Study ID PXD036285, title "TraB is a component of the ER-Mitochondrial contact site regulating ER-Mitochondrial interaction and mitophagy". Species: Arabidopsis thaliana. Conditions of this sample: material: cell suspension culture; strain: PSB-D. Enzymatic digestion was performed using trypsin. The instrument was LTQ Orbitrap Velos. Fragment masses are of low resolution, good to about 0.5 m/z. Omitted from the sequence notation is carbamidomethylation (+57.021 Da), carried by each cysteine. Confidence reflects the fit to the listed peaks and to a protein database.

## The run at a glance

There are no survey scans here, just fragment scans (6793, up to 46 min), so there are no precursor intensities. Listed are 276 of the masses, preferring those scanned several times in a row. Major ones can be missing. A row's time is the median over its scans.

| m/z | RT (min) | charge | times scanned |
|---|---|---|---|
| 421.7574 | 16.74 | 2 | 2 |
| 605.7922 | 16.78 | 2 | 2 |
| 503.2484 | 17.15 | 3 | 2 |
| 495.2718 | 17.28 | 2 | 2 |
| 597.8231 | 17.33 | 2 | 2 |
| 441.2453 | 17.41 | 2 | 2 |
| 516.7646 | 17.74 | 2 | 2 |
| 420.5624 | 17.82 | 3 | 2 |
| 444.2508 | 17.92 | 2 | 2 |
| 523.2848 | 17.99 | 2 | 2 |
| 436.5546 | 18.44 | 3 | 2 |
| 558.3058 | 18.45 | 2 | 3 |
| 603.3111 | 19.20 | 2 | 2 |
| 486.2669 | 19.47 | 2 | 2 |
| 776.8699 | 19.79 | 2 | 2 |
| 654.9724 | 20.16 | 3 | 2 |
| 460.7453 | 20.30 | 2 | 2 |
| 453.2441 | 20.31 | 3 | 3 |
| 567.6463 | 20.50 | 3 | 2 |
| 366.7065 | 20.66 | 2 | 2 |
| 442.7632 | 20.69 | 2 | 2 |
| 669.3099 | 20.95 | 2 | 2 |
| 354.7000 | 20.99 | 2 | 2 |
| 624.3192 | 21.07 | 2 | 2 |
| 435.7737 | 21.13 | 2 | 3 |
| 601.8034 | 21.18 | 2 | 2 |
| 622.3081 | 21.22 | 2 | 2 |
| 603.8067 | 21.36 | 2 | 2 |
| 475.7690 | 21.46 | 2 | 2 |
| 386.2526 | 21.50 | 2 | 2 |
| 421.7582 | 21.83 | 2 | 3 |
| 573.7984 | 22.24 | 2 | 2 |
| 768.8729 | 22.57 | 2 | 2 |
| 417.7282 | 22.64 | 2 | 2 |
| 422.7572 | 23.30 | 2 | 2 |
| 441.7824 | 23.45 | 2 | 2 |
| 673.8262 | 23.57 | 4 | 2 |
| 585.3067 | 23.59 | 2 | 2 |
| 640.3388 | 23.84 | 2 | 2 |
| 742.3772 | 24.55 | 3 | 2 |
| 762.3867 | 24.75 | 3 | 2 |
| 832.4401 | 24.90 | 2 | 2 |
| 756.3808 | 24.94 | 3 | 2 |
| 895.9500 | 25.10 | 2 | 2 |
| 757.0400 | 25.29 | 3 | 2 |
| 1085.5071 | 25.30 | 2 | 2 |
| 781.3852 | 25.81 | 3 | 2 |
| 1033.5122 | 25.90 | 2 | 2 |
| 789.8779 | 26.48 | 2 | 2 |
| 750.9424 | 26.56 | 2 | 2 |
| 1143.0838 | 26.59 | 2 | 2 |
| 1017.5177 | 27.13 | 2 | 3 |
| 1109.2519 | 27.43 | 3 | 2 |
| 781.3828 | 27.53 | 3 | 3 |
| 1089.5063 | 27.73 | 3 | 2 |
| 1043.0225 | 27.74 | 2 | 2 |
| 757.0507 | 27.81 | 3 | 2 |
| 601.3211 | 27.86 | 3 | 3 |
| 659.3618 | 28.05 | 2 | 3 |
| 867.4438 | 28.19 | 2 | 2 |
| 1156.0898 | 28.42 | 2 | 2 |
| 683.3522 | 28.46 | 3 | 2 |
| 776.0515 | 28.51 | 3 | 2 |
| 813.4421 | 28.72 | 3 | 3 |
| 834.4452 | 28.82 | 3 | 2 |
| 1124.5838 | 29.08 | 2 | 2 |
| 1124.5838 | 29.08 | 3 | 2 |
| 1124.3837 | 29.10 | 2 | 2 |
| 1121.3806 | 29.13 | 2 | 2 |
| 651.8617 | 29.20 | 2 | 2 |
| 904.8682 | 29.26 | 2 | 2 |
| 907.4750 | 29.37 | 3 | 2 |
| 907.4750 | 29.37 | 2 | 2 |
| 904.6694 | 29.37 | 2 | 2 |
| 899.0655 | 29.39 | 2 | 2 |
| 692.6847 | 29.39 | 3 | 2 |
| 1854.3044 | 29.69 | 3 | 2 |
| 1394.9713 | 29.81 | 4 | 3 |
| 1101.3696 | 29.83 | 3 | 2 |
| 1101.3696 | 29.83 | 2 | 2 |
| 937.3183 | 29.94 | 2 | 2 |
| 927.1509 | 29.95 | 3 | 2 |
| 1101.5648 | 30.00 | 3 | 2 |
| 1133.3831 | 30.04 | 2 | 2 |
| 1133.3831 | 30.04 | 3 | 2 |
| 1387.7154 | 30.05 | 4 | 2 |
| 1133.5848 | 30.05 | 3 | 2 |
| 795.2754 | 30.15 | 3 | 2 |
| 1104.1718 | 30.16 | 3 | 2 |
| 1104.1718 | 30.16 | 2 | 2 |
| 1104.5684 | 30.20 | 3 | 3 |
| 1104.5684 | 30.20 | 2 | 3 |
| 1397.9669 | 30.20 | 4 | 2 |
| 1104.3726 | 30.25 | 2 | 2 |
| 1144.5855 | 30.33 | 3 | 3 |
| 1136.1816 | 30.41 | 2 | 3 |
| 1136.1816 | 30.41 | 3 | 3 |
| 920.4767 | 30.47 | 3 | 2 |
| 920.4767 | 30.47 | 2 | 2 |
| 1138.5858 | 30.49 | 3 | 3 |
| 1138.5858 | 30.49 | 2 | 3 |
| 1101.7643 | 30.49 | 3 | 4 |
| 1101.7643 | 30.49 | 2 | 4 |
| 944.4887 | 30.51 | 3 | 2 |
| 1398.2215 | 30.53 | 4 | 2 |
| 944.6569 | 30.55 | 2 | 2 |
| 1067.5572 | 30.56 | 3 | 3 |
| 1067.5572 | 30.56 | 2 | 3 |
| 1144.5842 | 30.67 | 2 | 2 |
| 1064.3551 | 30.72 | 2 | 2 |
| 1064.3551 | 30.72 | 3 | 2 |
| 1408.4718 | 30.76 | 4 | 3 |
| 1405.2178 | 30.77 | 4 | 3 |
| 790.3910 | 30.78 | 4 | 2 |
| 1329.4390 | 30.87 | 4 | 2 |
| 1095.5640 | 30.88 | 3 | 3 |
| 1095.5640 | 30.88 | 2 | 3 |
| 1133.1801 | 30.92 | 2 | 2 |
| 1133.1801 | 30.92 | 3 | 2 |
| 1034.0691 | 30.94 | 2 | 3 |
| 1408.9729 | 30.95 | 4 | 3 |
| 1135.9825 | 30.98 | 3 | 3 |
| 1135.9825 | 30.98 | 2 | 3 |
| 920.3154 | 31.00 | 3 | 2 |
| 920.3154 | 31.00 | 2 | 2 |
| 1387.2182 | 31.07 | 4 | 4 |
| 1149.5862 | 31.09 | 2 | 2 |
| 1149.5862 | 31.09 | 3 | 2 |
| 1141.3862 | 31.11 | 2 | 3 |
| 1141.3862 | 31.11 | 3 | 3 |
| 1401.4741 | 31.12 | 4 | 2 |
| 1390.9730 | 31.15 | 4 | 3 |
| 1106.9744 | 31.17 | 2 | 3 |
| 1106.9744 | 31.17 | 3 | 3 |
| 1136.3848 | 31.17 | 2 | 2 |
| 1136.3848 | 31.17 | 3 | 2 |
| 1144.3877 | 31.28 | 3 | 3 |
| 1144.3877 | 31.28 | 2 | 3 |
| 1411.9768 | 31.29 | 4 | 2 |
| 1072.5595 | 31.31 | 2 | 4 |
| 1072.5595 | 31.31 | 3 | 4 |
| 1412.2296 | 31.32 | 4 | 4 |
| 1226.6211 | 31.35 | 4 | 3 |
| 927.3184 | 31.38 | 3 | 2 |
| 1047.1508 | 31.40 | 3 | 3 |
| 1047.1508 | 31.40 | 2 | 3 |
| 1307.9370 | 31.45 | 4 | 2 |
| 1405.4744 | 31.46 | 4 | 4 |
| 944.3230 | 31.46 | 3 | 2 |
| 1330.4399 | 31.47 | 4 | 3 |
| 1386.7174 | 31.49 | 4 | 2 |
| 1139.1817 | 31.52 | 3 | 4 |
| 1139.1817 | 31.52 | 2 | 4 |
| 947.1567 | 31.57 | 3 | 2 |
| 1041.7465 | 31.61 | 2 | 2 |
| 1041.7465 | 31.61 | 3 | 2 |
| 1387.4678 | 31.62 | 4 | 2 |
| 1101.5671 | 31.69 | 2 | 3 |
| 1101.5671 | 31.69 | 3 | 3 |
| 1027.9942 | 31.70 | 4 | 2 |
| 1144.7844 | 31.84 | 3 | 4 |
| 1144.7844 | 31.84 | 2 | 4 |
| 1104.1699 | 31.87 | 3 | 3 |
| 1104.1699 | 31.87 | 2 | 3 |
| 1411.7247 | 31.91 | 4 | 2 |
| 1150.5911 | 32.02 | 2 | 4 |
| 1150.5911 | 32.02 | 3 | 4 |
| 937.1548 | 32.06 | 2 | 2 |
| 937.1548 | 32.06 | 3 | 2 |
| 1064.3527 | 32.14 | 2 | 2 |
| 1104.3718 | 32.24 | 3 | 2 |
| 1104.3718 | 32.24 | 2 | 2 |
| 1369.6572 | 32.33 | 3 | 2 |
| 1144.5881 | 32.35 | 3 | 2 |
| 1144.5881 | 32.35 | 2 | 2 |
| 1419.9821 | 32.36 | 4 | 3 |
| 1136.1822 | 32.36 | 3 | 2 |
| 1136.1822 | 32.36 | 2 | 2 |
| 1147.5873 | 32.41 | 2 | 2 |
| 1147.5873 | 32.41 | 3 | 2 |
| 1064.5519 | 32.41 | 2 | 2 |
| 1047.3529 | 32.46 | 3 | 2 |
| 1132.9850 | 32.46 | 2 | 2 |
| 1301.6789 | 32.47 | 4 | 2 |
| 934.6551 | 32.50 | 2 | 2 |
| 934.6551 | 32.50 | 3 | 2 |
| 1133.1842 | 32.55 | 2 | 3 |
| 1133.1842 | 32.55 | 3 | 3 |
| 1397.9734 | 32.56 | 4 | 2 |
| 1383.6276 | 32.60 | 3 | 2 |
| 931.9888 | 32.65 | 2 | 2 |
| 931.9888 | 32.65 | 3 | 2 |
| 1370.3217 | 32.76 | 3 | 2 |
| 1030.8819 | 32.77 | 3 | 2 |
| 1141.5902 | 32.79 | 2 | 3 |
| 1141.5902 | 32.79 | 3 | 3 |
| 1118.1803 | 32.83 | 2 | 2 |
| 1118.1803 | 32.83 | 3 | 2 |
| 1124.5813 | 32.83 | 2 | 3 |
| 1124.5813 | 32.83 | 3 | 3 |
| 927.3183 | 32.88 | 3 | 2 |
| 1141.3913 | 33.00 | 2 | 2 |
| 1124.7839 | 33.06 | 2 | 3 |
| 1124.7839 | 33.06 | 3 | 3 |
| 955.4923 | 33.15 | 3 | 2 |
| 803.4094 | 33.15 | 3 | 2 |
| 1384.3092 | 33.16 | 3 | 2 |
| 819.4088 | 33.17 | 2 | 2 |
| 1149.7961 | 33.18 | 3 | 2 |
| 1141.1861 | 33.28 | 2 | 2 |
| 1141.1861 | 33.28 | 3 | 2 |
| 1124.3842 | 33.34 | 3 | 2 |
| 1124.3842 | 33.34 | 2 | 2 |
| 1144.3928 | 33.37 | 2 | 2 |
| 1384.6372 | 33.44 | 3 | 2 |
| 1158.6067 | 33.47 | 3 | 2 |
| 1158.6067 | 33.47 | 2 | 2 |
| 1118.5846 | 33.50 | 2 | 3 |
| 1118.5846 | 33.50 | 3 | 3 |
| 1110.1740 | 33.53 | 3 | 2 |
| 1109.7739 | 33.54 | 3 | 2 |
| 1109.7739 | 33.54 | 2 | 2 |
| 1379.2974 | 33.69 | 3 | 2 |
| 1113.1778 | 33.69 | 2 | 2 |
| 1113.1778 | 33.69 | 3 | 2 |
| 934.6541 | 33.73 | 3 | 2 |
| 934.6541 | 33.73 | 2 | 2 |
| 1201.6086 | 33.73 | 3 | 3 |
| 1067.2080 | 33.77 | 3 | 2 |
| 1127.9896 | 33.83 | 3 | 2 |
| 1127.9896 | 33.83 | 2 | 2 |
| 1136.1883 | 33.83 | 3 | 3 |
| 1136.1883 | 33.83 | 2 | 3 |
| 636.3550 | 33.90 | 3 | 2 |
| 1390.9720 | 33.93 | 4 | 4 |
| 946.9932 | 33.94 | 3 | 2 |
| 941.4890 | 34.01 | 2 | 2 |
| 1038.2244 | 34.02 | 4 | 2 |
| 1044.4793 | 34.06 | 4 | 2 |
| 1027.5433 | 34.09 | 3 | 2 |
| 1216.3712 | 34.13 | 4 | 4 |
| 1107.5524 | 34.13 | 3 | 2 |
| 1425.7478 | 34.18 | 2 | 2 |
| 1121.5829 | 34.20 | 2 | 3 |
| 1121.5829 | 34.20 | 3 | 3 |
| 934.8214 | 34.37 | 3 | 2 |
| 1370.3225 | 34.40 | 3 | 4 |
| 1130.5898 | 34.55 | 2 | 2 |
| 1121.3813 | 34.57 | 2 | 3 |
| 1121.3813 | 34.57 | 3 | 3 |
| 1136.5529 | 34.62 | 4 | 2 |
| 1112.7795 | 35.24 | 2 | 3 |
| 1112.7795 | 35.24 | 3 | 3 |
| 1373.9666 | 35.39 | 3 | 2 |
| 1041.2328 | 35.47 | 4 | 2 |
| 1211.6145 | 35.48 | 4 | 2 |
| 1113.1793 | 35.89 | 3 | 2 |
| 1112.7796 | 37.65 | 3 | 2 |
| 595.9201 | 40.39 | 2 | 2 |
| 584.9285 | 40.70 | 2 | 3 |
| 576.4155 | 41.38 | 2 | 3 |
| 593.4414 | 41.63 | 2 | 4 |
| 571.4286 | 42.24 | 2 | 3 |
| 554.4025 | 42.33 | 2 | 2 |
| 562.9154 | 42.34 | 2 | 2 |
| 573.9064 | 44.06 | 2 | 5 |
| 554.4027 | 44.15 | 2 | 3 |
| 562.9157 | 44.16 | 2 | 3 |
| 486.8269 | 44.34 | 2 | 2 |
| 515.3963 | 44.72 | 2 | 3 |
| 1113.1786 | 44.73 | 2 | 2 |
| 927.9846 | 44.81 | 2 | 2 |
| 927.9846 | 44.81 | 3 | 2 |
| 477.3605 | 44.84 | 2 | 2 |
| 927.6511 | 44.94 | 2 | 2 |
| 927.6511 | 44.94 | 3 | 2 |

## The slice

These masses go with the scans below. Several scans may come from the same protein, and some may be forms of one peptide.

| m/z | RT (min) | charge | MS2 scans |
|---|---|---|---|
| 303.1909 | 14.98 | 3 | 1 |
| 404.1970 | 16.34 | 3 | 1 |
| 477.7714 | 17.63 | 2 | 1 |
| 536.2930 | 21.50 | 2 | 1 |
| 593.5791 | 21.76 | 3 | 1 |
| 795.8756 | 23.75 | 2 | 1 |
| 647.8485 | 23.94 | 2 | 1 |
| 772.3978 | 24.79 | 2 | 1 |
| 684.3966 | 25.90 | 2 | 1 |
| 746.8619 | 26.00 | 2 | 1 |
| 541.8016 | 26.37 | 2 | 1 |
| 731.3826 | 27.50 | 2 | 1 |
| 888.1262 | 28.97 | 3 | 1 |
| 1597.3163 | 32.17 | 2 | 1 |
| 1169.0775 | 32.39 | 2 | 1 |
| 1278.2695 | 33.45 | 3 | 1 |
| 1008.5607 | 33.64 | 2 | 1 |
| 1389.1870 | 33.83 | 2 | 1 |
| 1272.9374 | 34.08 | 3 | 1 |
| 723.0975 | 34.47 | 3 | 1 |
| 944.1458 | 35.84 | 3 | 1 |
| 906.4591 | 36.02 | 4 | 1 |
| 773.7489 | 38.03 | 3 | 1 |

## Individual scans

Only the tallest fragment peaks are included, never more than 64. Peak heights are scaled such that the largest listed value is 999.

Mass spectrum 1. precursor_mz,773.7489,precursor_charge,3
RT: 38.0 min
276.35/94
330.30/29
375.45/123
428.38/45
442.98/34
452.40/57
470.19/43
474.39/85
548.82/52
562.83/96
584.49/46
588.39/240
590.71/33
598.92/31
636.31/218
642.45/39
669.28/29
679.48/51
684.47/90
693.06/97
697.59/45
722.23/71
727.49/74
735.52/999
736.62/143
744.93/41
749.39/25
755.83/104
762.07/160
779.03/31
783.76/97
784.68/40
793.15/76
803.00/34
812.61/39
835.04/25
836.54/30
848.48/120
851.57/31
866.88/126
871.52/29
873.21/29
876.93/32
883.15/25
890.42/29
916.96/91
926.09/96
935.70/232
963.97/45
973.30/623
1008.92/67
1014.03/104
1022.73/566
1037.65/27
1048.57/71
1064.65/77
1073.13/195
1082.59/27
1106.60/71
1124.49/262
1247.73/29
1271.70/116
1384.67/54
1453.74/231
Fragment ions:
- 276.35: y2
- 375.45: y3
- 474.39: y4
- 588.39: y5
- 735.52: y6
- 848.48: y7
- 935.70: y8
- 1048.57: y9
- 783.76: y13(2+)
- 470.19: b5
- 584.49: b6
- 697.59: b7
- 1124.49: b11
- 562.83: b11(2+)
- 1271.70: b12
- 636.31: b12(2+)
- 1384.67: b13
- 693.06: b13(2+)
- 793.15: b15(2+)
- 866.88: b16(2+)
- 973.30: b18(2+)
- 1022.73: b19(2+)
- 1073.13: b20(2+)
- 452.40: b5-H2O
- 679.48: b7-H2O
- 1106.60: b11-H2O
- 1453.74: b14-H2O
- 727.49: b14-H2O(2+)
- 916.96: y16-H2O(2+) or y16-NH3(2+)
Proposed peptides:
- EGSPVNLGEQIFLSIFNVVTR - confident, 99%
From: Cytochrome P450 - like protein (CYP706A2, O49652)

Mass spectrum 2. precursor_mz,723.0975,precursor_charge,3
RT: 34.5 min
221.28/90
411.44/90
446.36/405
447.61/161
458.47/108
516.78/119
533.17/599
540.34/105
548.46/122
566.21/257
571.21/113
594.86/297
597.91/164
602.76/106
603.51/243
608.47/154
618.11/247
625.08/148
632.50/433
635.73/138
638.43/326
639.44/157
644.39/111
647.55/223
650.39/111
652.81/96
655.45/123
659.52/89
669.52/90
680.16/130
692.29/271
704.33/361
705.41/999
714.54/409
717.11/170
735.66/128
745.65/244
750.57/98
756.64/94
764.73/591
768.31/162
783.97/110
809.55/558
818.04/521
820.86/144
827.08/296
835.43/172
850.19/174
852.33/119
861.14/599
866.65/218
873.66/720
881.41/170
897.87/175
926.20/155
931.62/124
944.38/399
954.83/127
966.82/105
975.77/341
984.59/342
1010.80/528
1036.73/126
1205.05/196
Fragment ions:
- 446.36: y4
- 533.17: y5
- 632.50: y6
- 745.65: y7
- 873.66: y9
- 944.38: y10
- 566.21: y12(2+)
- 764.73: y17(2+)
- 984.59: y21(2+)
- 809.55: b8
- 866.65: b9
- 1036.73: b11
- 647.55: b14(2+)
- 768.31: b17(2+)
- 861.14: b19(2+)
- 1010.80: b22(2+)
- 638.43: b14-H2O(2+)
- 852.33: b19-H2O(2+)
- 717.11: prec-H2O(3+)
Proposed peptides:
- VVVDLLGLGLGSVAGALVSEGLK picked at isotope +1 - confident, 99%
From: a variant or close relative of Probable disease resistance protein At5g66910 (At5g66910, Q9FKZ0)

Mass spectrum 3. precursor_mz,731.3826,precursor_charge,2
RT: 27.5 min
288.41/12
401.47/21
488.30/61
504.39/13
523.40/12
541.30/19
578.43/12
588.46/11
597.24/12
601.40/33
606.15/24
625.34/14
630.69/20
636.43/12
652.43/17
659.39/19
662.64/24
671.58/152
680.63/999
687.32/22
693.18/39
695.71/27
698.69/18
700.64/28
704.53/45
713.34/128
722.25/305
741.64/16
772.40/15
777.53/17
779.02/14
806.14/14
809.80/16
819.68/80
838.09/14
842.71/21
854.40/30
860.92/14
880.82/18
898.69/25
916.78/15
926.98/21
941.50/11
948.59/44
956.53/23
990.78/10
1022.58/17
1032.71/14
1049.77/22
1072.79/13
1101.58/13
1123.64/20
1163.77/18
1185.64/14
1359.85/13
Fragment ions: nothing assigned
Proposed peptides: no peptide assigned

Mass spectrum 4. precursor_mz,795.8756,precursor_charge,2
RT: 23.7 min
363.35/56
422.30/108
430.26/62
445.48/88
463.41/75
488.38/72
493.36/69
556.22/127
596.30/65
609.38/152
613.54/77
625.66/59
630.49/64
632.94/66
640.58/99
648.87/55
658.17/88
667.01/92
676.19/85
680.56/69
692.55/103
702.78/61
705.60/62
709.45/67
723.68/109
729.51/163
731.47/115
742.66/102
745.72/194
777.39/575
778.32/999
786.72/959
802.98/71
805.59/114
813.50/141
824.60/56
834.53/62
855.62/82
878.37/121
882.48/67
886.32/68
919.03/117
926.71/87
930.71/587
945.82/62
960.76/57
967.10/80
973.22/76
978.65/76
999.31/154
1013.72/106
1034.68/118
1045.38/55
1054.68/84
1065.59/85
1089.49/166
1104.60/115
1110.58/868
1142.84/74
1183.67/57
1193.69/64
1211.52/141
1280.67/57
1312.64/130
Fragment ions:
- 363.35: y3
- 613.54: y5
- 813.50: y7
- 926.71: y8
- 1013.72: y9
- 1110.58: y10
- 1211.52: y11
- 1312.64: y12
- 778.32: b7
- 978.65: b9
- 1065.59: b10
- 596.30: y5-NH3
- 1193.69: y11-H2O
- 463.41: b4-H2O
- 786.72: prec-H2O(2+)
Proposed peptides:
- MFTTPSLEASYSTR - confident, 99%
From: Cytochrome P450 - like protein (CYP706A2, O49652)

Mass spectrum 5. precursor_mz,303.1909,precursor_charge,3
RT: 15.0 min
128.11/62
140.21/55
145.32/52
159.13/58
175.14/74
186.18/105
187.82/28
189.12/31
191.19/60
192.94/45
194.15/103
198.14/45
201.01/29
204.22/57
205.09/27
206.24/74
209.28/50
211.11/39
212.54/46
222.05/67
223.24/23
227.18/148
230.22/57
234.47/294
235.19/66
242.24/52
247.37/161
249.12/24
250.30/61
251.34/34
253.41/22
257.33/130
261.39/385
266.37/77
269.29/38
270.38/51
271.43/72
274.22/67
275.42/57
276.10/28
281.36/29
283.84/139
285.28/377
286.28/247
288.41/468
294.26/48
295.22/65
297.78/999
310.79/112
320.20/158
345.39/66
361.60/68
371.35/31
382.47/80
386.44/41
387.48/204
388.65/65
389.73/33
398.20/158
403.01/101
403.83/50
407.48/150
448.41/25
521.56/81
Fragment ions:
- 288.41: y2
- 387.48: y3
- 398.20: y6(2+)
- 407.48: b3
- 521.56: b4
- 261.39: b4(2+)
- 310.79: b5(2+)
- 388.65: y3 iso1
Proposed peptides:
- LRHNVIR - fairly confident, 95%
From: 26S proteasome non-ATPase regulatory subunit 3 homolog A (RPN3A, Q9LNU4) (or a close relative)

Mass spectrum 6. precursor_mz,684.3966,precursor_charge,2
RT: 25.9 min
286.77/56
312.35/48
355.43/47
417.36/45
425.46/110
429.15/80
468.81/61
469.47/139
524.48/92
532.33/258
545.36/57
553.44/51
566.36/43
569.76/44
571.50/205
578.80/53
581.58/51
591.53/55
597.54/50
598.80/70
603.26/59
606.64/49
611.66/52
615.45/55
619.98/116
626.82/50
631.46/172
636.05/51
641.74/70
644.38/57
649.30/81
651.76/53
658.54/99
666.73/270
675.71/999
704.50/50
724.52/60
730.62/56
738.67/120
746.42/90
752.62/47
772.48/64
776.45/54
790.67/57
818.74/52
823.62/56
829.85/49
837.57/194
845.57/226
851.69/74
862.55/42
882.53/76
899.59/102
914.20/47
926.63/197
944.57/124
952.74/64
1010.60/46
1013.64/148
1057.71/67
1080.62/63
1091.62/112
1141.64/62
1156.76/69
Fragment ions:
- 417.36: y3
- 603.26: y5
- 926.63: y8
- 1013.64: y9
- 1141.64: y10
- 571.50: y10(2+)
- 355.43: b3
- 1080.62: b10
- 862.55: b8-H2O
- 675.71: prec-H2O(2+)
Proposed peptides:
- LIQSPLLDAEIR - confident, 99%
From: ATPase GET3C (GET3C, Q5XF80)

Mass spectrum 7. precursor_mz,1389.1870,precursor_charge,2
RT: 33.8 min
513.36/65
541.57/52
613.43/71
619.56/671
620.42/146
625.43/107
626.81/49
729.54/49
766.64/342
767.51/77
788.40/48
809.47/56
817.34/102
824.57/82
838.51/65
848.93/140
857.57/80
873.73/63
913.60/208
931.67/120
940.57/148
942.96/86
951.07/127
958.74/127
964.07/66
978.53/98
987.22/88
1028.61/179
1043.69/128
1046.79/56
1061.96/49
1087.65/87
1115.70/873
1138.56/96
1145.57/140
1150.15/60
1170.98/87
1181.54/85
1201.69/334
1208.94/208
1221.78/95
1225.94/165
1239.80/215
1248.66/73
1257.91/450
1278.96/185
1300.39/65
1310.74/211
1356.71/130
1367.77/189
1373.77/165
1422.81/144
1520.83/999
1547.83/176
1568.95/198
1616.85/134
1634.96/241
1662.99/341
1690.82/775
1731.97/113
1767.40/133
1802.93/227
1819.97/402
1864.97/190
Fragment ions:
- 619.56: y5
- 766.64: y6
- 913.60: y7
- 1028.61: y8
- 1115.70: y9
- 1520.83: y12
- 1690.82: y14
- 1819.97: y15
- 1225.94: y21(2+)
- 958.74: b9
- 1087.65: b10
- 1257.91: b12
- 1662.99: b15
- 1864.97: b17
- 1616.85: y13-NH3
- 1802.93: y15-NH3
- 513.36: b5-NH3
- 625.43: b6-H2O
- 940.57: b9-H2O
- 1239.80: b12-H2O
- 1367.77: b13-H2O
- 1731.97: b16-H2O
- 1634.96: a15
- 620.42: y5 iso1
- 767.51: y6 iso1
Proposed peptides:
- TLISDISDIEGIQNYSDFFPLFSR - fairly confident, 90%
From: Cytochrome P450 - like protein (CYP706A2, O49652)

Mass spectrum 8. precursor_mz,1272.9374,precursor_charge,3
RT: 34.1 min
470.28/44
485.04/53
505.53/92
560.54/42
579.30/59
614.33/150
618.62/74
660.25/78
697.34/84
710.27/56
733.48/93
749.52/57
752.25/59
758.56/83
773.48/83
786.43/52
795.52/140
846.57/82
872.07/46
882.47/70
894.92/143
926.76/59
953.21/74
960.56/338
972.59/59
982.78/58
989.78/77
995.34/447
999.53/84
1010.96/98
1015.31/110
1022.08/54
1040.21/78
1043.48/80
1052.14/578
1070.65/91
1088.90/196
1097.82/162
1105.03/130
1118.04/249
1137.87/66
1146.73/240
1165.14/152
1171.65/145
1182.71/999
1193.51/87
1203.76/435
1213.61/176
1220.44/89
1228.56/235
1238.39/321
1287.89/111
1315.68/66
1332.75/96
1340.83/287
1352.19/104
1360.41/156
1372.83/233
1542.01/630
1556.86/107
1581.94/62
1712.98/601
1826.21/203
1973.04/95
Fragment ions:
- 505.53: y4
- 618.62: y5
- 733.48: y6
- 846.57: y7
- 960.56: y8
- 1088.90: y10
- 1203.76: y11
- 1332.75: y12
- 995.34: y18(2+)
- 1052.14: y19(2+)
- 1238.39: y22(2+)
- 1097.82: b10
- 1581.94: b14
- 1712.98: b15
- 1542.01: b28(2+)
- 1070.65: y10-H2O
- 1315.68: y12-NH3
Proposed peptides:
- QLPYLVGNIVEILEMNPEDDAEEDGANIDLDSQR picked at isotope +2 - leaning, 65%
- QLPYLVGN(deam)IVEILEMNPEDDAEEDGANIDLDSQR picked at isotope +1 - doubtful, 15%
- QLPYLVGNIVEILEMN(deam)PEDDAEEDGANIDLDSQR picked at isotope +1 - doubtful, 10%
- something else - doubtful, 10%
From: 26S proteasome regulatory subunit 6A homolog A (RPT5A, Q9SEI2)

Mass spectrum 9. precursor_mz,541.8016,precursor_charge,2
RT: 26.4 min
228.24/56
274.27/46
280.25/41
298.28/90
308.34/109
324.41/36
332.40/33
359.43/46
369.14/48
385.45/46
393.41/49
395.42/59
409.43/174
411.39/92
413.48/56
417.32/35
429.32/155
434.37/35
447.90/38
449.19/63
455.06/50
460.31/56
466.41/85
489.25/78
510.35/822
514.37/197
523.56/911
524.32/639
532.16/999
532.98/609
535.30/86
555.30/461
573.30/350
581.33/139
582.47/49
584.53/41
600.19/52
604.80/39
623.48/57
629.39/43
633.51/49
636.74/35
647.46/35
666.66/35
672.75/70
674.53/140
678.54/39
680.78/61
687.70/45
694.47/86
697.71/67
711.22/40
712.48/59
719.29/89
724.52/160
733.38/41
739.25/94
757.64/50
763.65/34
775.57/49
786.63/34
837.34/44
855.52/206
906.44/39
Fragment ions:
- 359.43: y3
- 460.31: y4
- 573.30: y5
- 674.53: y6
- 409.43: b4
- 510.35: b5
- 623.48: b6
- 724.52: b7
Proposed peptides:
- TGHLTLTSPR - doubtful, 25%
- something else - leaning, 75%
From: Metal-nicotianamine transporter YSL3 (YSL3, Q2EF88), if the peptide is right

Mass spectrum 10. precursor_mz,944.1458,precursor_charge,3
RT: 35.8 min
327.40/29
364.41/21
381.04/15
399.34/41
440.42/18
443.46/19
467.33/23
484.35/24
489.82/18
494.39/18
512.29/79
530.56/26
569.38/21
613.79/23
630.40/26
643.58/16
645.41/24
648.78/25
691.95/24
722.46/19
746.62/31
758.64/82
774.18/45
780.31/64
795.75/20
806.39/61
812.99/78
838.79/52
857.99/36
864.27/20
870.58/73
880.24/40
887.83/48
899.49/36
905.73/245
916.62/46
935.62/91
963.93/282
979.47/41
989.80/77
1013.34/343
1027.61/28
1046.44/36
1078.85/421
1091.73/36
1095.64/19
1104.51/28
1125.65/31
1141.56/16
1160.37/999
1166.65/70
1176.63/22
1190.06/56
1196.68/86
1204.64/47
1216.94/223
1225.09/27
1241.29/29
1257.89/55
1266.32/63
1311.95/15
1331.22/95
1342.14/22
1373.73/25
Fragment ions:
- 691.95: y12(2+)
- 870.58: y15(2+)
- 963.93: y17(2+)
- 1013.34: y18(2+)
- 1078.85: y19(2+)
- 1160.37: y20(2+)
- 1216.94: y21(2+)
- 1266.32: y22(2+)
- 399.34: b4
- 512.29: b5
- 1091.73: b10
- 1204.64: b11
- 905.73: y16(2+) or b8
Proposed peptides:
- GIEVLYMVDAIDEYAIGQLKEFEGK - fairly confident, 90%
From: Heat shock protein 90-2 (HSP90-2, P55737) (or a close relative)

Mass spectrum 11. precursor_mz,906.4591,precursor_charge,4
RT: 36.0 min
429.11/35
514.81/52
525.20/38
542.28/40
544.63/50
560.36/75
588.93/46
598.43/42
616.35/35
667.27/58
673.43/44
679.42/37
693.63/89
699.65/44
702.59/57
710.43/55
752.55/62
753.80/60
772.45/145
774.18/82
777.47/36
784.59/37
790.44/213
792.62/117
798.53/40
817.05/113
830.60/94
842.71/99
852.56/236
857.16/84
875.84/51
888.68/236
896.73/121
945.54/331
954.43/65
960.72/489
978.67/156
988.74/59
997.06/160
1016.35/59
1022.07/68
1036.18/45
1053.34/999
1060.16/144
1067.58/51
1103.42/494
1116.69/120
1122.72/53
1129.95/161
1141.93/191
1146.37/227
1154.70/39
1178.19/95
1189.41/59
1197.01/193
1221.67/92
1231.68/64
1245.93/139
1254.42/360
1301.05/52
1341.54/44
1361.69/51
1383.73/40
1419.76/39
Fragment ions:
- 699.65: y6
- 1154.70: y10
- 1053.34: y19(2+)
- 1146.37: y21(2+)
- 1197.01: y22(2+)
- 1254.42: y23(2+)
- 888.68: y25(3+)
- 945.54: y27(3+)
- 978.67: y28(3+)
- 1141.93: y32(3+)
- 560.36: b5
- 790.44: b7
- 1116.69: b11
- 1231.68: b12
- 1419.76: b14
- 817.05: b16(2+)
- 542.28: b5-H2O
- 673.43: b6-H2O
- 772.45: b7-H2O
- 852.56: b17(2+) or y15(2+)
- 960.72: y17(2+) or b19(2+)
Proposed peptides:
- SLLMDMVLGGVDTSVNASEFAMAEIVSRPEVLNK - fairly confident, 90%
From: Cytochrome P450 - like protein (CYP706A2, O49652)

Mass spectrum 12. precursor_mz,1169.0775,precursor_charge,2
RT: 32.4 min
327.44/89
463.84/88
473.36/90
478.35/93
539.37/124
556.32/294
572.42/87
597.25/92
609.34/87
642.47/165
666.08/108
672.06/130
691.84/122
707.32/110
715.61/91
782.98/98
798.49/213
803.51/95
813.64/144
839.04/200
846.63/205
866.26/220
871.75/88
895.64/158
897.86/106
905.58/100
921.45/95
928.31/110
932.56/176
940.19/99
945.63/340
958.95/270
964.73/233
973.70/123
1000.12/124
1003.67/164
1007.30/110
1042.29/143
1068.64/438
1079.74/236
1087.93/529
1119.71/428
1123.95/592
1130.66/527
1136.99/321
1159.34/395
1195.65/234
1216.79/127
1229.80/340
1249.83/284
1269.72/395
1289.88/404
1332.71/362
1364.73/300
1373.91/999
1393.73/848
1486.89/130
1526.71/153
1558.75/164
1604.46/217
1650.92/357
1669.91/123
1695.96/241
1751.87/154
Fragment ions: nothing assigned
Proposed peptides: no confident match

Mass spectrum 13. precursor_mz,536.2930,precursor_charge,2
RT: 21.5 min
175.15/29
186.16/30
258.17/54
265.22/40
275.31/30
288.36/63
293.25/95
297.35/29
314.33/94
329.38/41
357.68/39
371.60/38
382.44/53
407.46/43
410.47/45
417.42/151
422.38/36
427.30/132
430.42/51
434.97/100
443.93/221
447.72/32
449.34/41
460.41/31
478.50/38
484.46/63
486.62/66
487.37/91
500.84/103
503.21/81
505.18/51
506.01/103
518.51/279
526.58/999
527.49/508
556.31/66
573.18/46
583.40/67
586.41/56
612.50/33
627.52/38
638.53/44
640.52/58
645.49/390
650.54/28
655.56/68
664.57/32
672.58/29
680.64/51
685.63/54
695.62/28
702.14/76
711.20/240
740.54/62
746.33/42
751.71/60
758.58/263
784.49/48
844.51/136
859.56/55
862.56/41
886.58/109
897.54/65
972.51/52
Fragment ions:
- 175.15: y1
- 288.36: y2
- 417.42: y3
- 645.49: y5
- 758.58: y6
- 886.58: y7
- 443.93: y7(2+)
- 500.84: y8(2+)
- 186.16: b2
- 314.33: b3
- 427.30: b4
- 556.31: b5
- 655.56: b6
- 784.49: b7
- 897.54: b8
- 740.54: y6-H2O
- 434.97: y7-H2O(2+)
- 297.35: b3-NH3
- 410.47: b4-NH3
- 638.53: b6-NH3
Proposed peptides:
- ANQLEVEIR - confident, 99%
From: Golgin candidate 5 (GC5, Q0WVL7)

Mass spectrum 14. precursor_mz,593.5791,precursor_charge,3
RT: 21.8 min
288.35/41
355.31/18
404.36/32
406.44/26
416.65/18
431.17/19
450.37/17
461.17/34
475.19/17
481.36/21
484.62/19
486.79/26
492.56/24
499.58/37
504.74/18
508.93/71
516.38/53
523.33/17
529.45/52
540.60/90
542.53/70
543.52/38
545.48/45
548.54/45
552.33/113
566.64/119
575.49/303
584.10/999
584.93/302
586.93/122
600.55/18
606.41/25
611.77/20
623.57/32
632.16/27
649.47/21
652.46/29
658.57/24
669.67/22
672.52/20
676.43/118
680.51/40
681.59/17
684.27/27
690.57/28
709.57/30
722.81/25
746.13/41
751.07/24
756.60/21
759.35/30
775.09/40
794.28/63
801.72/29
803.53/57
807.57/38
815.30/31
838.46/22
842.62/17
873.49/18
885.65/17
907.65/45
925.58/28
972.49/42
Fragment ions:
- 288.35: y2
- 516.38: y4
- 676.43: y5
- 807.57: y6
- 972.49: b8
- 486.79: b8(2+)
- 552.33: b9(2+)
Proposed peptides:
- HCQSEESNMCDLLR - fairly confident, 90%
From: a variant or close relative of Alcohol dehydrogenase class-P (ADH1, P06525)

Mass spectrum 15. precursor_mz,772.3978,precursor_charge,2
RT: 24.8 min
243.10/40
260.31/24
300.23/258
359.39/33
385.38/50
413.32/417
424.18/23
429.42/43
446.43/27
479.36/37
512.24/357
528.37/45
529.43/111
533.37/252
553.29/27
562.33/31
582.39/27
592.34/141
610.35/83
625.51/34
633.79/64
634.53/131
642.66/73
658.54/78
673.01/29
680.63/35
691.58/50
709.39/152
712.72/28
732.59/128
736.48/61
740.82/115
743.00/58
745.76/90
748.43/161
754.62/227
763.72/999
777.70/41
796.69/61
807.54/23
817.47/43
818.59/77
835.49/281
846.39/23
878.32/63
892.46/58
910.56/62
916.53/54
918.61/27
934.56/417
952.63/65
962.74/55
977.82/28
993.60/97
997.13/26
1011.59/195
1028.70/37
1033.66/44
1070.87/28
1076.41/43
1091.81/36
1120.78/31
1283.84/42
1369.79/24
Fragment ions:
- 533.37: y4
- 634.53: y5
- 748.43: y6
- 835.49: y7
- 934.56: y8
- 1033.66: y9
- 1120.78: y10
- 1283.84: y11
- 424.18: b3
- 610.35: b5
- 709.39: b6
- 910.56: b8
- 1011.59: b9
- 1369.79: b12
- 817.47: y7-H2O
- 916.53: y8-H2O
- 592.34: b5-H2O
- 691.58: b6-H2O
- 892.46: b8-H2O
- 993.60: b9-H2O
- 582.39: a5
- 763.72: prec-H2O(2+)
Proposed peptides:
- IFYSVVSNTPNFR - confident, 99%
From: Probable disease resistance protein At5g66910 (At5g66910, Q9FKZ0)

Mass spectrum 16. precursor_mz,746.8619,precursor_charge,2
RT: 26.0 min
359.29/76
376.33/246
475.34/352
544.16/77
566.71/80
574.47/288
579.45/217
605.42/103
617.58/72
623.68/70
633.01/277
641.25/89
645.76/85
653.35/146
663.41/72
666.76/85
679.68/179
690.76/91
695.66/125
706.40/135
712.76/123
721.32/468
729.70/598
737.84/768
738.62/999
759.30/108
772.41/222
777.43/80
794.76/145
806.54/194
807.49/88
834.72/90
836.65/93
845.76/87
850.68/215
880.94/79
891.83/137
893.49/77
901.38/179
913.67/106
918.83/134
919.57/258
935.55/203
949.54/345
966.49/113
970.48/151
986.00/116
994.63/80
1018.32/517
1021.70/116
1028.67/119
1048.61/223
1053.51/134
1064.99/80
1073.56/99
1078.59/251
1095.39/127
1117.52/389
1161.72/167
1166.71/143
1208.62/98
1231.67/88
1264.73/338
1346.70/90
Fragment ions:
- 376.33: y3
- 475.34: y4
- 574.47: y5
- 721.32: y6
- 834.72: y7
- 949.54: y8
- 1078.59: y9
- 1264.73: y11
- 633.01: y11(2+)
- 544.16: b5
- 772.41: b7
- 919.57: b8
- 1018.32: b9
- 1117.52: b10
- 1231.67: b11
- 1346.70: b12
- 359.29: y3-NH3
- 641.25: b6-H2O
- 901.38: b8-H2O
- 737.84: prec-H2O(2+)
Proposed peptides:
- DIGEEDLFVVNDK - confident, 99%
From: Cullin-3A (CUL3A, Q9ZVH4)

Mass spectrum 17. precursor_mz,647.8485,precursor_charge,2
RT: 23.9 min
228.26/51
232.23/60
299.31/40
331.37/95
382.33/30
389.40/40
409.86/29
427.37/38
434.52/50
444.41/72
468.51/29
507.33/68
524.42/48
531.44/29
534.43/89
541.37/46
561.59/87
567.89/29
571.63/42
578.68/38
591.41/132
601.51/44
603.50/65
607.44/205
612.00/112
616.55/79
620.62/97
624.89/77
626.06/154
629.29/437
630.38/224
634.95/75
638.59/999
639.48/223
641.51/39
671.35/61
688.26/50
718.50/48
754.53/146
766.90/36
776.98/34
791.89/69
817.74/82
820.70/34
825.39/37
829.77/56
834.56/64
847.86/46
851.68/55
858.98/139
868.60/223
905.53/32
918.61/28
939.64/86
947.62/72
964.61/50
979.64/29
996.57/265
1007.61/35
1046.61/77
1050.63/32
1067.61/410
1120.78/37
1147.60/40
Fragment ions:
- 232.23: y2
- 331.37: y3
- 444.41: y4
- 607.44: y5
- 754.53: y6
- 868.60: y7
- 939.64: y8
- 996.57: y9
- 1067.61: y10
- 534.43: y10(2+)
- 591.41: y11(2+)
- 228.26: b2
- 299.31: b3
- 541.37: b6
- 964.61: b9
- 1120.78: b11
- 979.64: y9-NH3
- 1050.63: y10-NH3
- 524.42: b6-NH3
- 671.35: b7-NH3
- 834.56: b8-NH3
- 947.62: b9-NH3
- 1046.61: b10-NH3
- 638.59: prec-H2O(2+)
Proposed peptides:
- INAGANFYIVGR - confident, 99%
From: ATP sulfurylase 4, chloroplastic (APS4, Q9S7D8) (or a close relative)

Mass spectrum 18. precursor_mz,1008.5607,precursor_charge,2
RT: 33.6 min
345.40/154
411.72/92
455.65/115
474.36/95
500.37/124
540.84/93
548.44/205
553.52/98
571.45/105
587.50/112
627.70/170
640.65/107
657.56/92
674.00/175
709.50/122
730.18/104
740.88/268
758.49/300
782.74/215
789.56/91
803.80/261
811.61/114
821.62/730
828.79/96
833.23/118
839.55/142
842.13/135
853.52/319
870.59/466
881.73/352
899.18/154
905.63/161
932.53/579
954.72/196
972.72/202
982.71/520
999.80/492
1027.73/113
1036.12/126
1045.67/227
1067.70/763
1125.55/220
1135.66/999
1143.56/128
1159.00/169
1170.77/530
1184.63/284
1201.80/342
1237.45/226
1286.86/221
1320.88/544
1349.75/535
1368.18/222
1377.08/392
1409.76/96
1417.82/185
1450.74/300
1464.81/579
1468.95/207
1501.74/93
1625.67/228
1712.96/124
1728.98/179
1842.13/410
Fragment ions:
- 548.44: y4
- 821.62: y7
- 1135.66: y9
- 1349.75: y11
- 1464.81: y12
- 789.56: y13(2+)
- 881.73: b8
- 1067.70: b9
- 1468.95: b13
- 1728.98: b15
- 1842.13: b16
- 932.53: y8-NH3
- 999.80: prec-H2O(2+)
Proposed peptides:
- ILLVLDDVWQGSEFLLR - confident, 99%
From: Probable disease resistance protein At5g66910 (At5g66910, Q9FKZ0)

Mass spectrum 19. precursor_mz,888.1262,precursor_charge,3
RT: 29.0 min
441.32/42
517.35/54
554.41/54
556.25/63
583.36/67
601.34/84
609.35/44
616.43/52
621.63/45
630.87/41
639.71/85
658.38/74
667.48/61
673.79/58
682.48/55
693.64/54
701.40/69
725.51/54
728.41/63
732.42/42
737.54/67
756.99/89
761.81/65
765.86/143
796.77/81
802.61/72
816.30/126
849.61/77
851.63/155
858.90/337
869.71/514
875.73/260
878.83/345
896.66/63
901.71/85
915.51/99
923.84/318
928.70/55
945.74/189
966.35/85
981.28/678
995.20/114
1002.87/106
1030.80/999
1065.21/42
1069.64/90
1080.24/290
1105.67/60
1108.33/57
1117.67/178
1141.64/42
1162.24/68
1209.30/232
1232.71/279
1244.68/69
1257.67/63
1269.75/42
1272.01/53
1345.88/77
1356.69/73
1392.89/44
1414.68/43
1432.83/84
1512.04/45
Fragment ions:
- 693.64: y5
- 554.41: y9(2+)
- 1432.83: y12
- 765.86: y13(2+)
- 858.90: y15(2+)
- 981.28: y17(2+)
- 1030.80: y18(2+)
- 1080.24: y19(2+)
- 601.34: b6
- 945.74: b9
- 869.71: b17(2+)
- 583.36: b6-H2O
- 682.48: b7-H2O
- 923.84: y7 or y16(2+)
Proposed peptides:
- LEDGSVVNMSVPIVLAIDDDQKFR picked at isotope +2 - fairly confident, 90%
From: ATP sulfurylase 4, chloroplastic (APS4, Q9S7D8)

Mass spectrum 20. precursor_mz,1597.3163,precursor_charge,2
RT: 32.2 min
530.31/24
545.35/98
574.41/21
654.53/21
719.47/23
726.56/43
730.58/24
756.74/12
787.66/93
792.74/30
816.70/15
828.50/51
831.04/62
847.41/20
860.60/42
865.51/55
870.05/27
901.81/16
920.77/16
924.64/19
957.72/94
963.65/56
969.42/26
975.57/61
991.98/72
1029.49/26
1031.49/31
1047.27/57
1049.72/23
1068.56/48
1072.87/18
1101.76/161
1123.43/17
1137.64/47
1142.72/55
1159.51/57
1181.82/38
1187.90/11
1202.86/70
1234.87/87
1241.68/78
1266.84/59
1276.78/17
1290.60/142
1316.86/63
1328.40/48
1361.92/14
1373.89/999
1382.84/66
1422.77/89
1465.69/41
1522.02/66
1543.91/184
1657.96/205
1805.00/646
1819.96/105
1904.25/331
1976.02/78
Fragment ions:
- 530.31: y4
- 730.58: y6
- 787.66: y7
- 957.72: y9
- 1101.76: y11
- 1202.86: y12
- 1316.86: y14
- 1373.89: y15
- 1543.91: y17
- 1657.96: y18
- 1805.00: y19
- 1904.25: y20
- 574.41: b5
- 1290.60: b12
- 1241.68: y13-H2O
- 828.50: b8-NH3
- 1159.51: b11-H2O
Proposed peptides:
- LADNCTGLQGFLVFNAVGGGTGSGLGSLLLER - fairly confident, 90%
From: Tubulin alpha-2 chain (TUBA2, B9DGT7) (or a close relative)

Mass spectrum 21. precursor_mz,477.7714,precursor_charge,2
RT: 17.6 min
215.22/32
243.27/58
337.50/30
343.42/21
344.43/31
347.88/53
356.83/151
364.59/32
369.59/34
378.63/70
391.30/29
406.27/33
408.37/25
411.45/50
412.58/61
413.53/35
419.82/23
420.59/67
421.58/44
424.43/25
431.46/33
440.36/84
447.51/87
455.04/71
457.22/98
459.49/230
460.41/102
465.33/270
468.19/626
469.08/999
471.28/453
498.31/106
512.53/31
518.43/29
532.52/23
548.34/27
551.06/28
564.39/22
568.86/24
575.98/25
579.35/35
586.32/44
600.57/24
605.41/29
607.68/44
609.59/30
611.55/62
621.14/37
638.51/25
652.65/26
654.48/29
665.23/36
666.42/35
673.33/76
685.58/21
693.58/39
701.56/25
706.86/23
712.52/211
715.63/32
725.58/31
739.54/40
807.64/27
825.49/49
Fragment ions:
- 411.45: y3
- 498.31: y4
- 611.55: y5
- 712.52: y6
- 356.83: y6(2+)
- 243.27: b2
- 344.43: b3
- 457.22: b4
- 215.22: a2
- 469.08: prec-H2O(2+)
Proposed peptides:
- LETLSHVR - fairly confident, 90%
From: Biotin synthase, mitochondrial (BIO2, P54967)

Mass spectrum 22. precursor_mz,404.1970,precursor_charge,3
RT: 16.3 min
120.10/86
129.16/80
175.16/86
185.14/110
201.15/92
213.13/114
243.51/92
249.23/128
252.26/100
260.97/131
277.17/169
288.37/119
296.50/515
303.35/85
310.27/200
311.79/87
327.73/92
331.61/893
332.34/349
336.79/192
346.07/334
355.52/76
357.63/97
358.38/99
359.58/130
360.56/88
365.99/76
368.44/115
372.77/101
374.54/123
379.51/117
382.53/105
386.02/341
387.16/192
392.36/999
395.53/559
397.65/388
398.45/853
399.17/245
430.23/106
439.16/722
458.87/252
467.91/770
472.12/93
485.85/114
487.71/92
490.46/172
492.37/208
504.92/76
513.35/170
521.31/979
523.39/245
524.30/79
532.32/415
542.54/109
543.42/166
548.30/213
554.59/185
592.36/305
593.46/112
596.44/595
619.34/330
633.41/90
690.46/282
Fragment ions:
- 521.31: y4
- 592.36: y5
- 296.50: y5(2+)
- 532.32: y9(2+)
- 619.34: b5
- 310.27: b5(2+)
- 690.46: b6
- 346.07: b6(2+)
- 129.16: y1-H2O
- 398.45: prec-H2O(3+)
- 120.10: imm F
- 593.46: y5 iso1
Proposed peptides:
- FLDNEANM(ox)IK - confident, 98%
From: AAA+ ATPase domain-containing protein (AXX17_At1g57190, A0A178W0M4)

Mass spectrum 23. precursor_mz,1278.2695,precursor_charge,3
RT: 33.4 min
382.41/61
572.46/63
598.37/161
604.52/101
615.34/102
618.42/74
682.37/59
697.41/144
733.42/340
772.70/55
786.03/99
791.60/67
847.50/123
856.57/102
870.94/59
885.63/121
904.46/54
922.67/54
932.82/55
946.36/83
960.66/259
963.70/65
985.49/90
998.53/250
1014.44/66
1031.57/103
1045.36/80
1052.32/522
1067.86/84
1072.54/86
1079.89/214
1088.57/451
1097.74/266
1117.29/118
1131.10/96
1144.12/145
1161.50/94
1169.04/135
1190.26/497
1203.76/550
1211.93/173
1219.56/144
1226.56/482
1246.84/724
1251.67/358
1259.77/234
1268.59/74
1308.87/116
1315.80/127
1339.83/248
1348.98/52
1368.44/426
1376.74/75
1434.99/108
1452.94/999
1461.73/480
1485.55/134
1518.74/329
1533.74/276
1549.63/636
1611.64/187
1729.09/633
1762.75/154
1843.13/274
Fragment ions:
- 618.42: y5
- 733.42: y6
- 960.66: y8
- 1031.57: y9
- 1088.57: y10
- 1203.76: y11
- 1461.73: y13
- 1762.75: y16
- 946.36: y17(2+)
- 1052.32: y19(2+)
- 1190.26: y21(2+)
- 1246.84: y22(2+)
- 615.34: b5
- 885.63: b8
- 998.53: b9
- 1097.74: b10
- 1226.56: b11
- 1339.83: b12
- 1452.94: b13
- 791.60: b14(2+)
- 1729.09: b15
- 1843.13: b16
- 1549.63: b28(2+)
- 1014.44: y9-NH3
- 1315.80: y12-NH3
- 598.37: b5-NH3
- 697.41: b6-NH3
- 1434.99: b13-H2O
Proposed peptides:
- QLPYLVGNIVEILEM(ox)NPEDDAEEDGANIDLDSQR picked at isotope +2 - fairly confident, 95%
From: 26S proteasome regulatory subunit 6A homolog A (RPT5A, Q9SEI2)

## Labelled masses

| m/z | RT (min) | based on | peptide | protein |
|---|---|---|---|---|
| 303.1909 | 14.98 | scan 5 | LRHNVIR | RPN3A (or a close relative) |
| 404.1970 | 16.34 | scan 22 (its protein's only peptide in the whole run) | FLDNEANM(ox)IK | AAA+ ATPase domain-containing protein (A0A178W0M4) (rests on one peptide) |
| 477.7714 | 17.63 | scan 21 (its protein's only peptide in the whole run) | LETLSHVR | BIO2 (rests on one peptide) |
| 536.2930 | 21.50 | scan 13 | ANQLEVEIR | GC5 |
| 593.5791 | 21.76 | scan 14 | HCQSEESNMCDLLR | a variant or close relative of ADH1 |
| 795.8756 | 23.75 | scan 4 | MFTTPSLEASYSTR | CYP706A2 |
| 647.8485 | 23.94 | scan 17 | INAGANFYIVGR | APS4 (or a close relative) |
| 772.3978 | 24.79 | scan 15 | IFYSVVSNTPNFR | At5g66910 |
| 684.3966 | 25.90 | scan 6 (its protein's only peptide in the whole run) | LIQSPLLDAEIR | GET3C (rests on one peptide) |
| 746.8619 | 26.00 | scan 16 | DIGEEDLFVVNDK | CUL3A |
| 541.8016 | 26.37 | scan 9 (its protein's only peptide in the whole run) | TGHLTLTSPR (only a guess) | YSL3, if the peptide is right (rests on one peptide) |
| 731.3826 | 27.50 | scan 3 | unknown | - |
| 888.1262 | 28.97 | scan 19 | LEDGSVVNMSVPIVLAIDDDQKFR picked at isotope +2 | APS4 |
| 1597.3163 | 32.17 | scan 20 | LADNCTGLQGFLVFNAVGGGTGSGLGSLLLER | TUBA2 (or a close relative) |
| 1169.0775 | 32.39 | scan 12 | unknown | - |
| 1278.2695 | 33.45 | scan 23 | QLPYLVGNIVEILEM(ox)NPEDDAEEDGANIDLDSQR picked at isotope +2 | RPT5A |
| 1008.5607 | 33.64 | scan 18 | ILLVLDDVWQGSEFLLR | At5g66910 |
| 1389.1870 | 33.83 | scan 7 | TLISDISDIEGIQNYSDFFPLFSR | CYP706A2 |
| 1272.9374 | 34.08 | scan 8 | QLPYLVGNIVEILEMNPEDDAEEDGANIDLDSQR picked at isotope +2 (uncertain) | RPT5A |
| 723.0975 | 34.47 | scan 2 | VVVDLLGLGLGSVAGALVSEGLK picked at isotope +1 | a variant or close relative of At5g66910 |
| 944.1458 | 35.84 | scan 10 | GIEVLYMVDAIDEYAIGQLKEFEGK | HSP90-2 (or a close relative) |
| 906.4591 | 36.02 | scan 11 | SLLMDMVLGGVDTSVNASEFAMAEIVSRPEVLNK | CYP706A2 |
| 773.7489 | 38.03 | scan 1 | EGSPVNLGEQIFLSIFNVVTR | CYP706A2 |

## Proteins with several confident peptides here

- Scans 1, 4, 7 and 11: 4 peptides of Cytochrome P450 - like protein (CYP706A2, O49652). These scans cover residues 157-170, 187-207, 228-251 and 316-349 of its 526 residues.
- Scans 2, 15 and 18: 3 peptides of Probable disease resistance protein At5g66910 (At5g66910, Q9FKZ0) or of its close relatives.
- Scans 17 and 19: 2 peptides of ATP sulfurylase 4, chloroplastic (APS4, Q9S7D8). These scans cover residues 126-149 and 343-354 of its 469 residues. 1 of the peptides could also come from a close relative.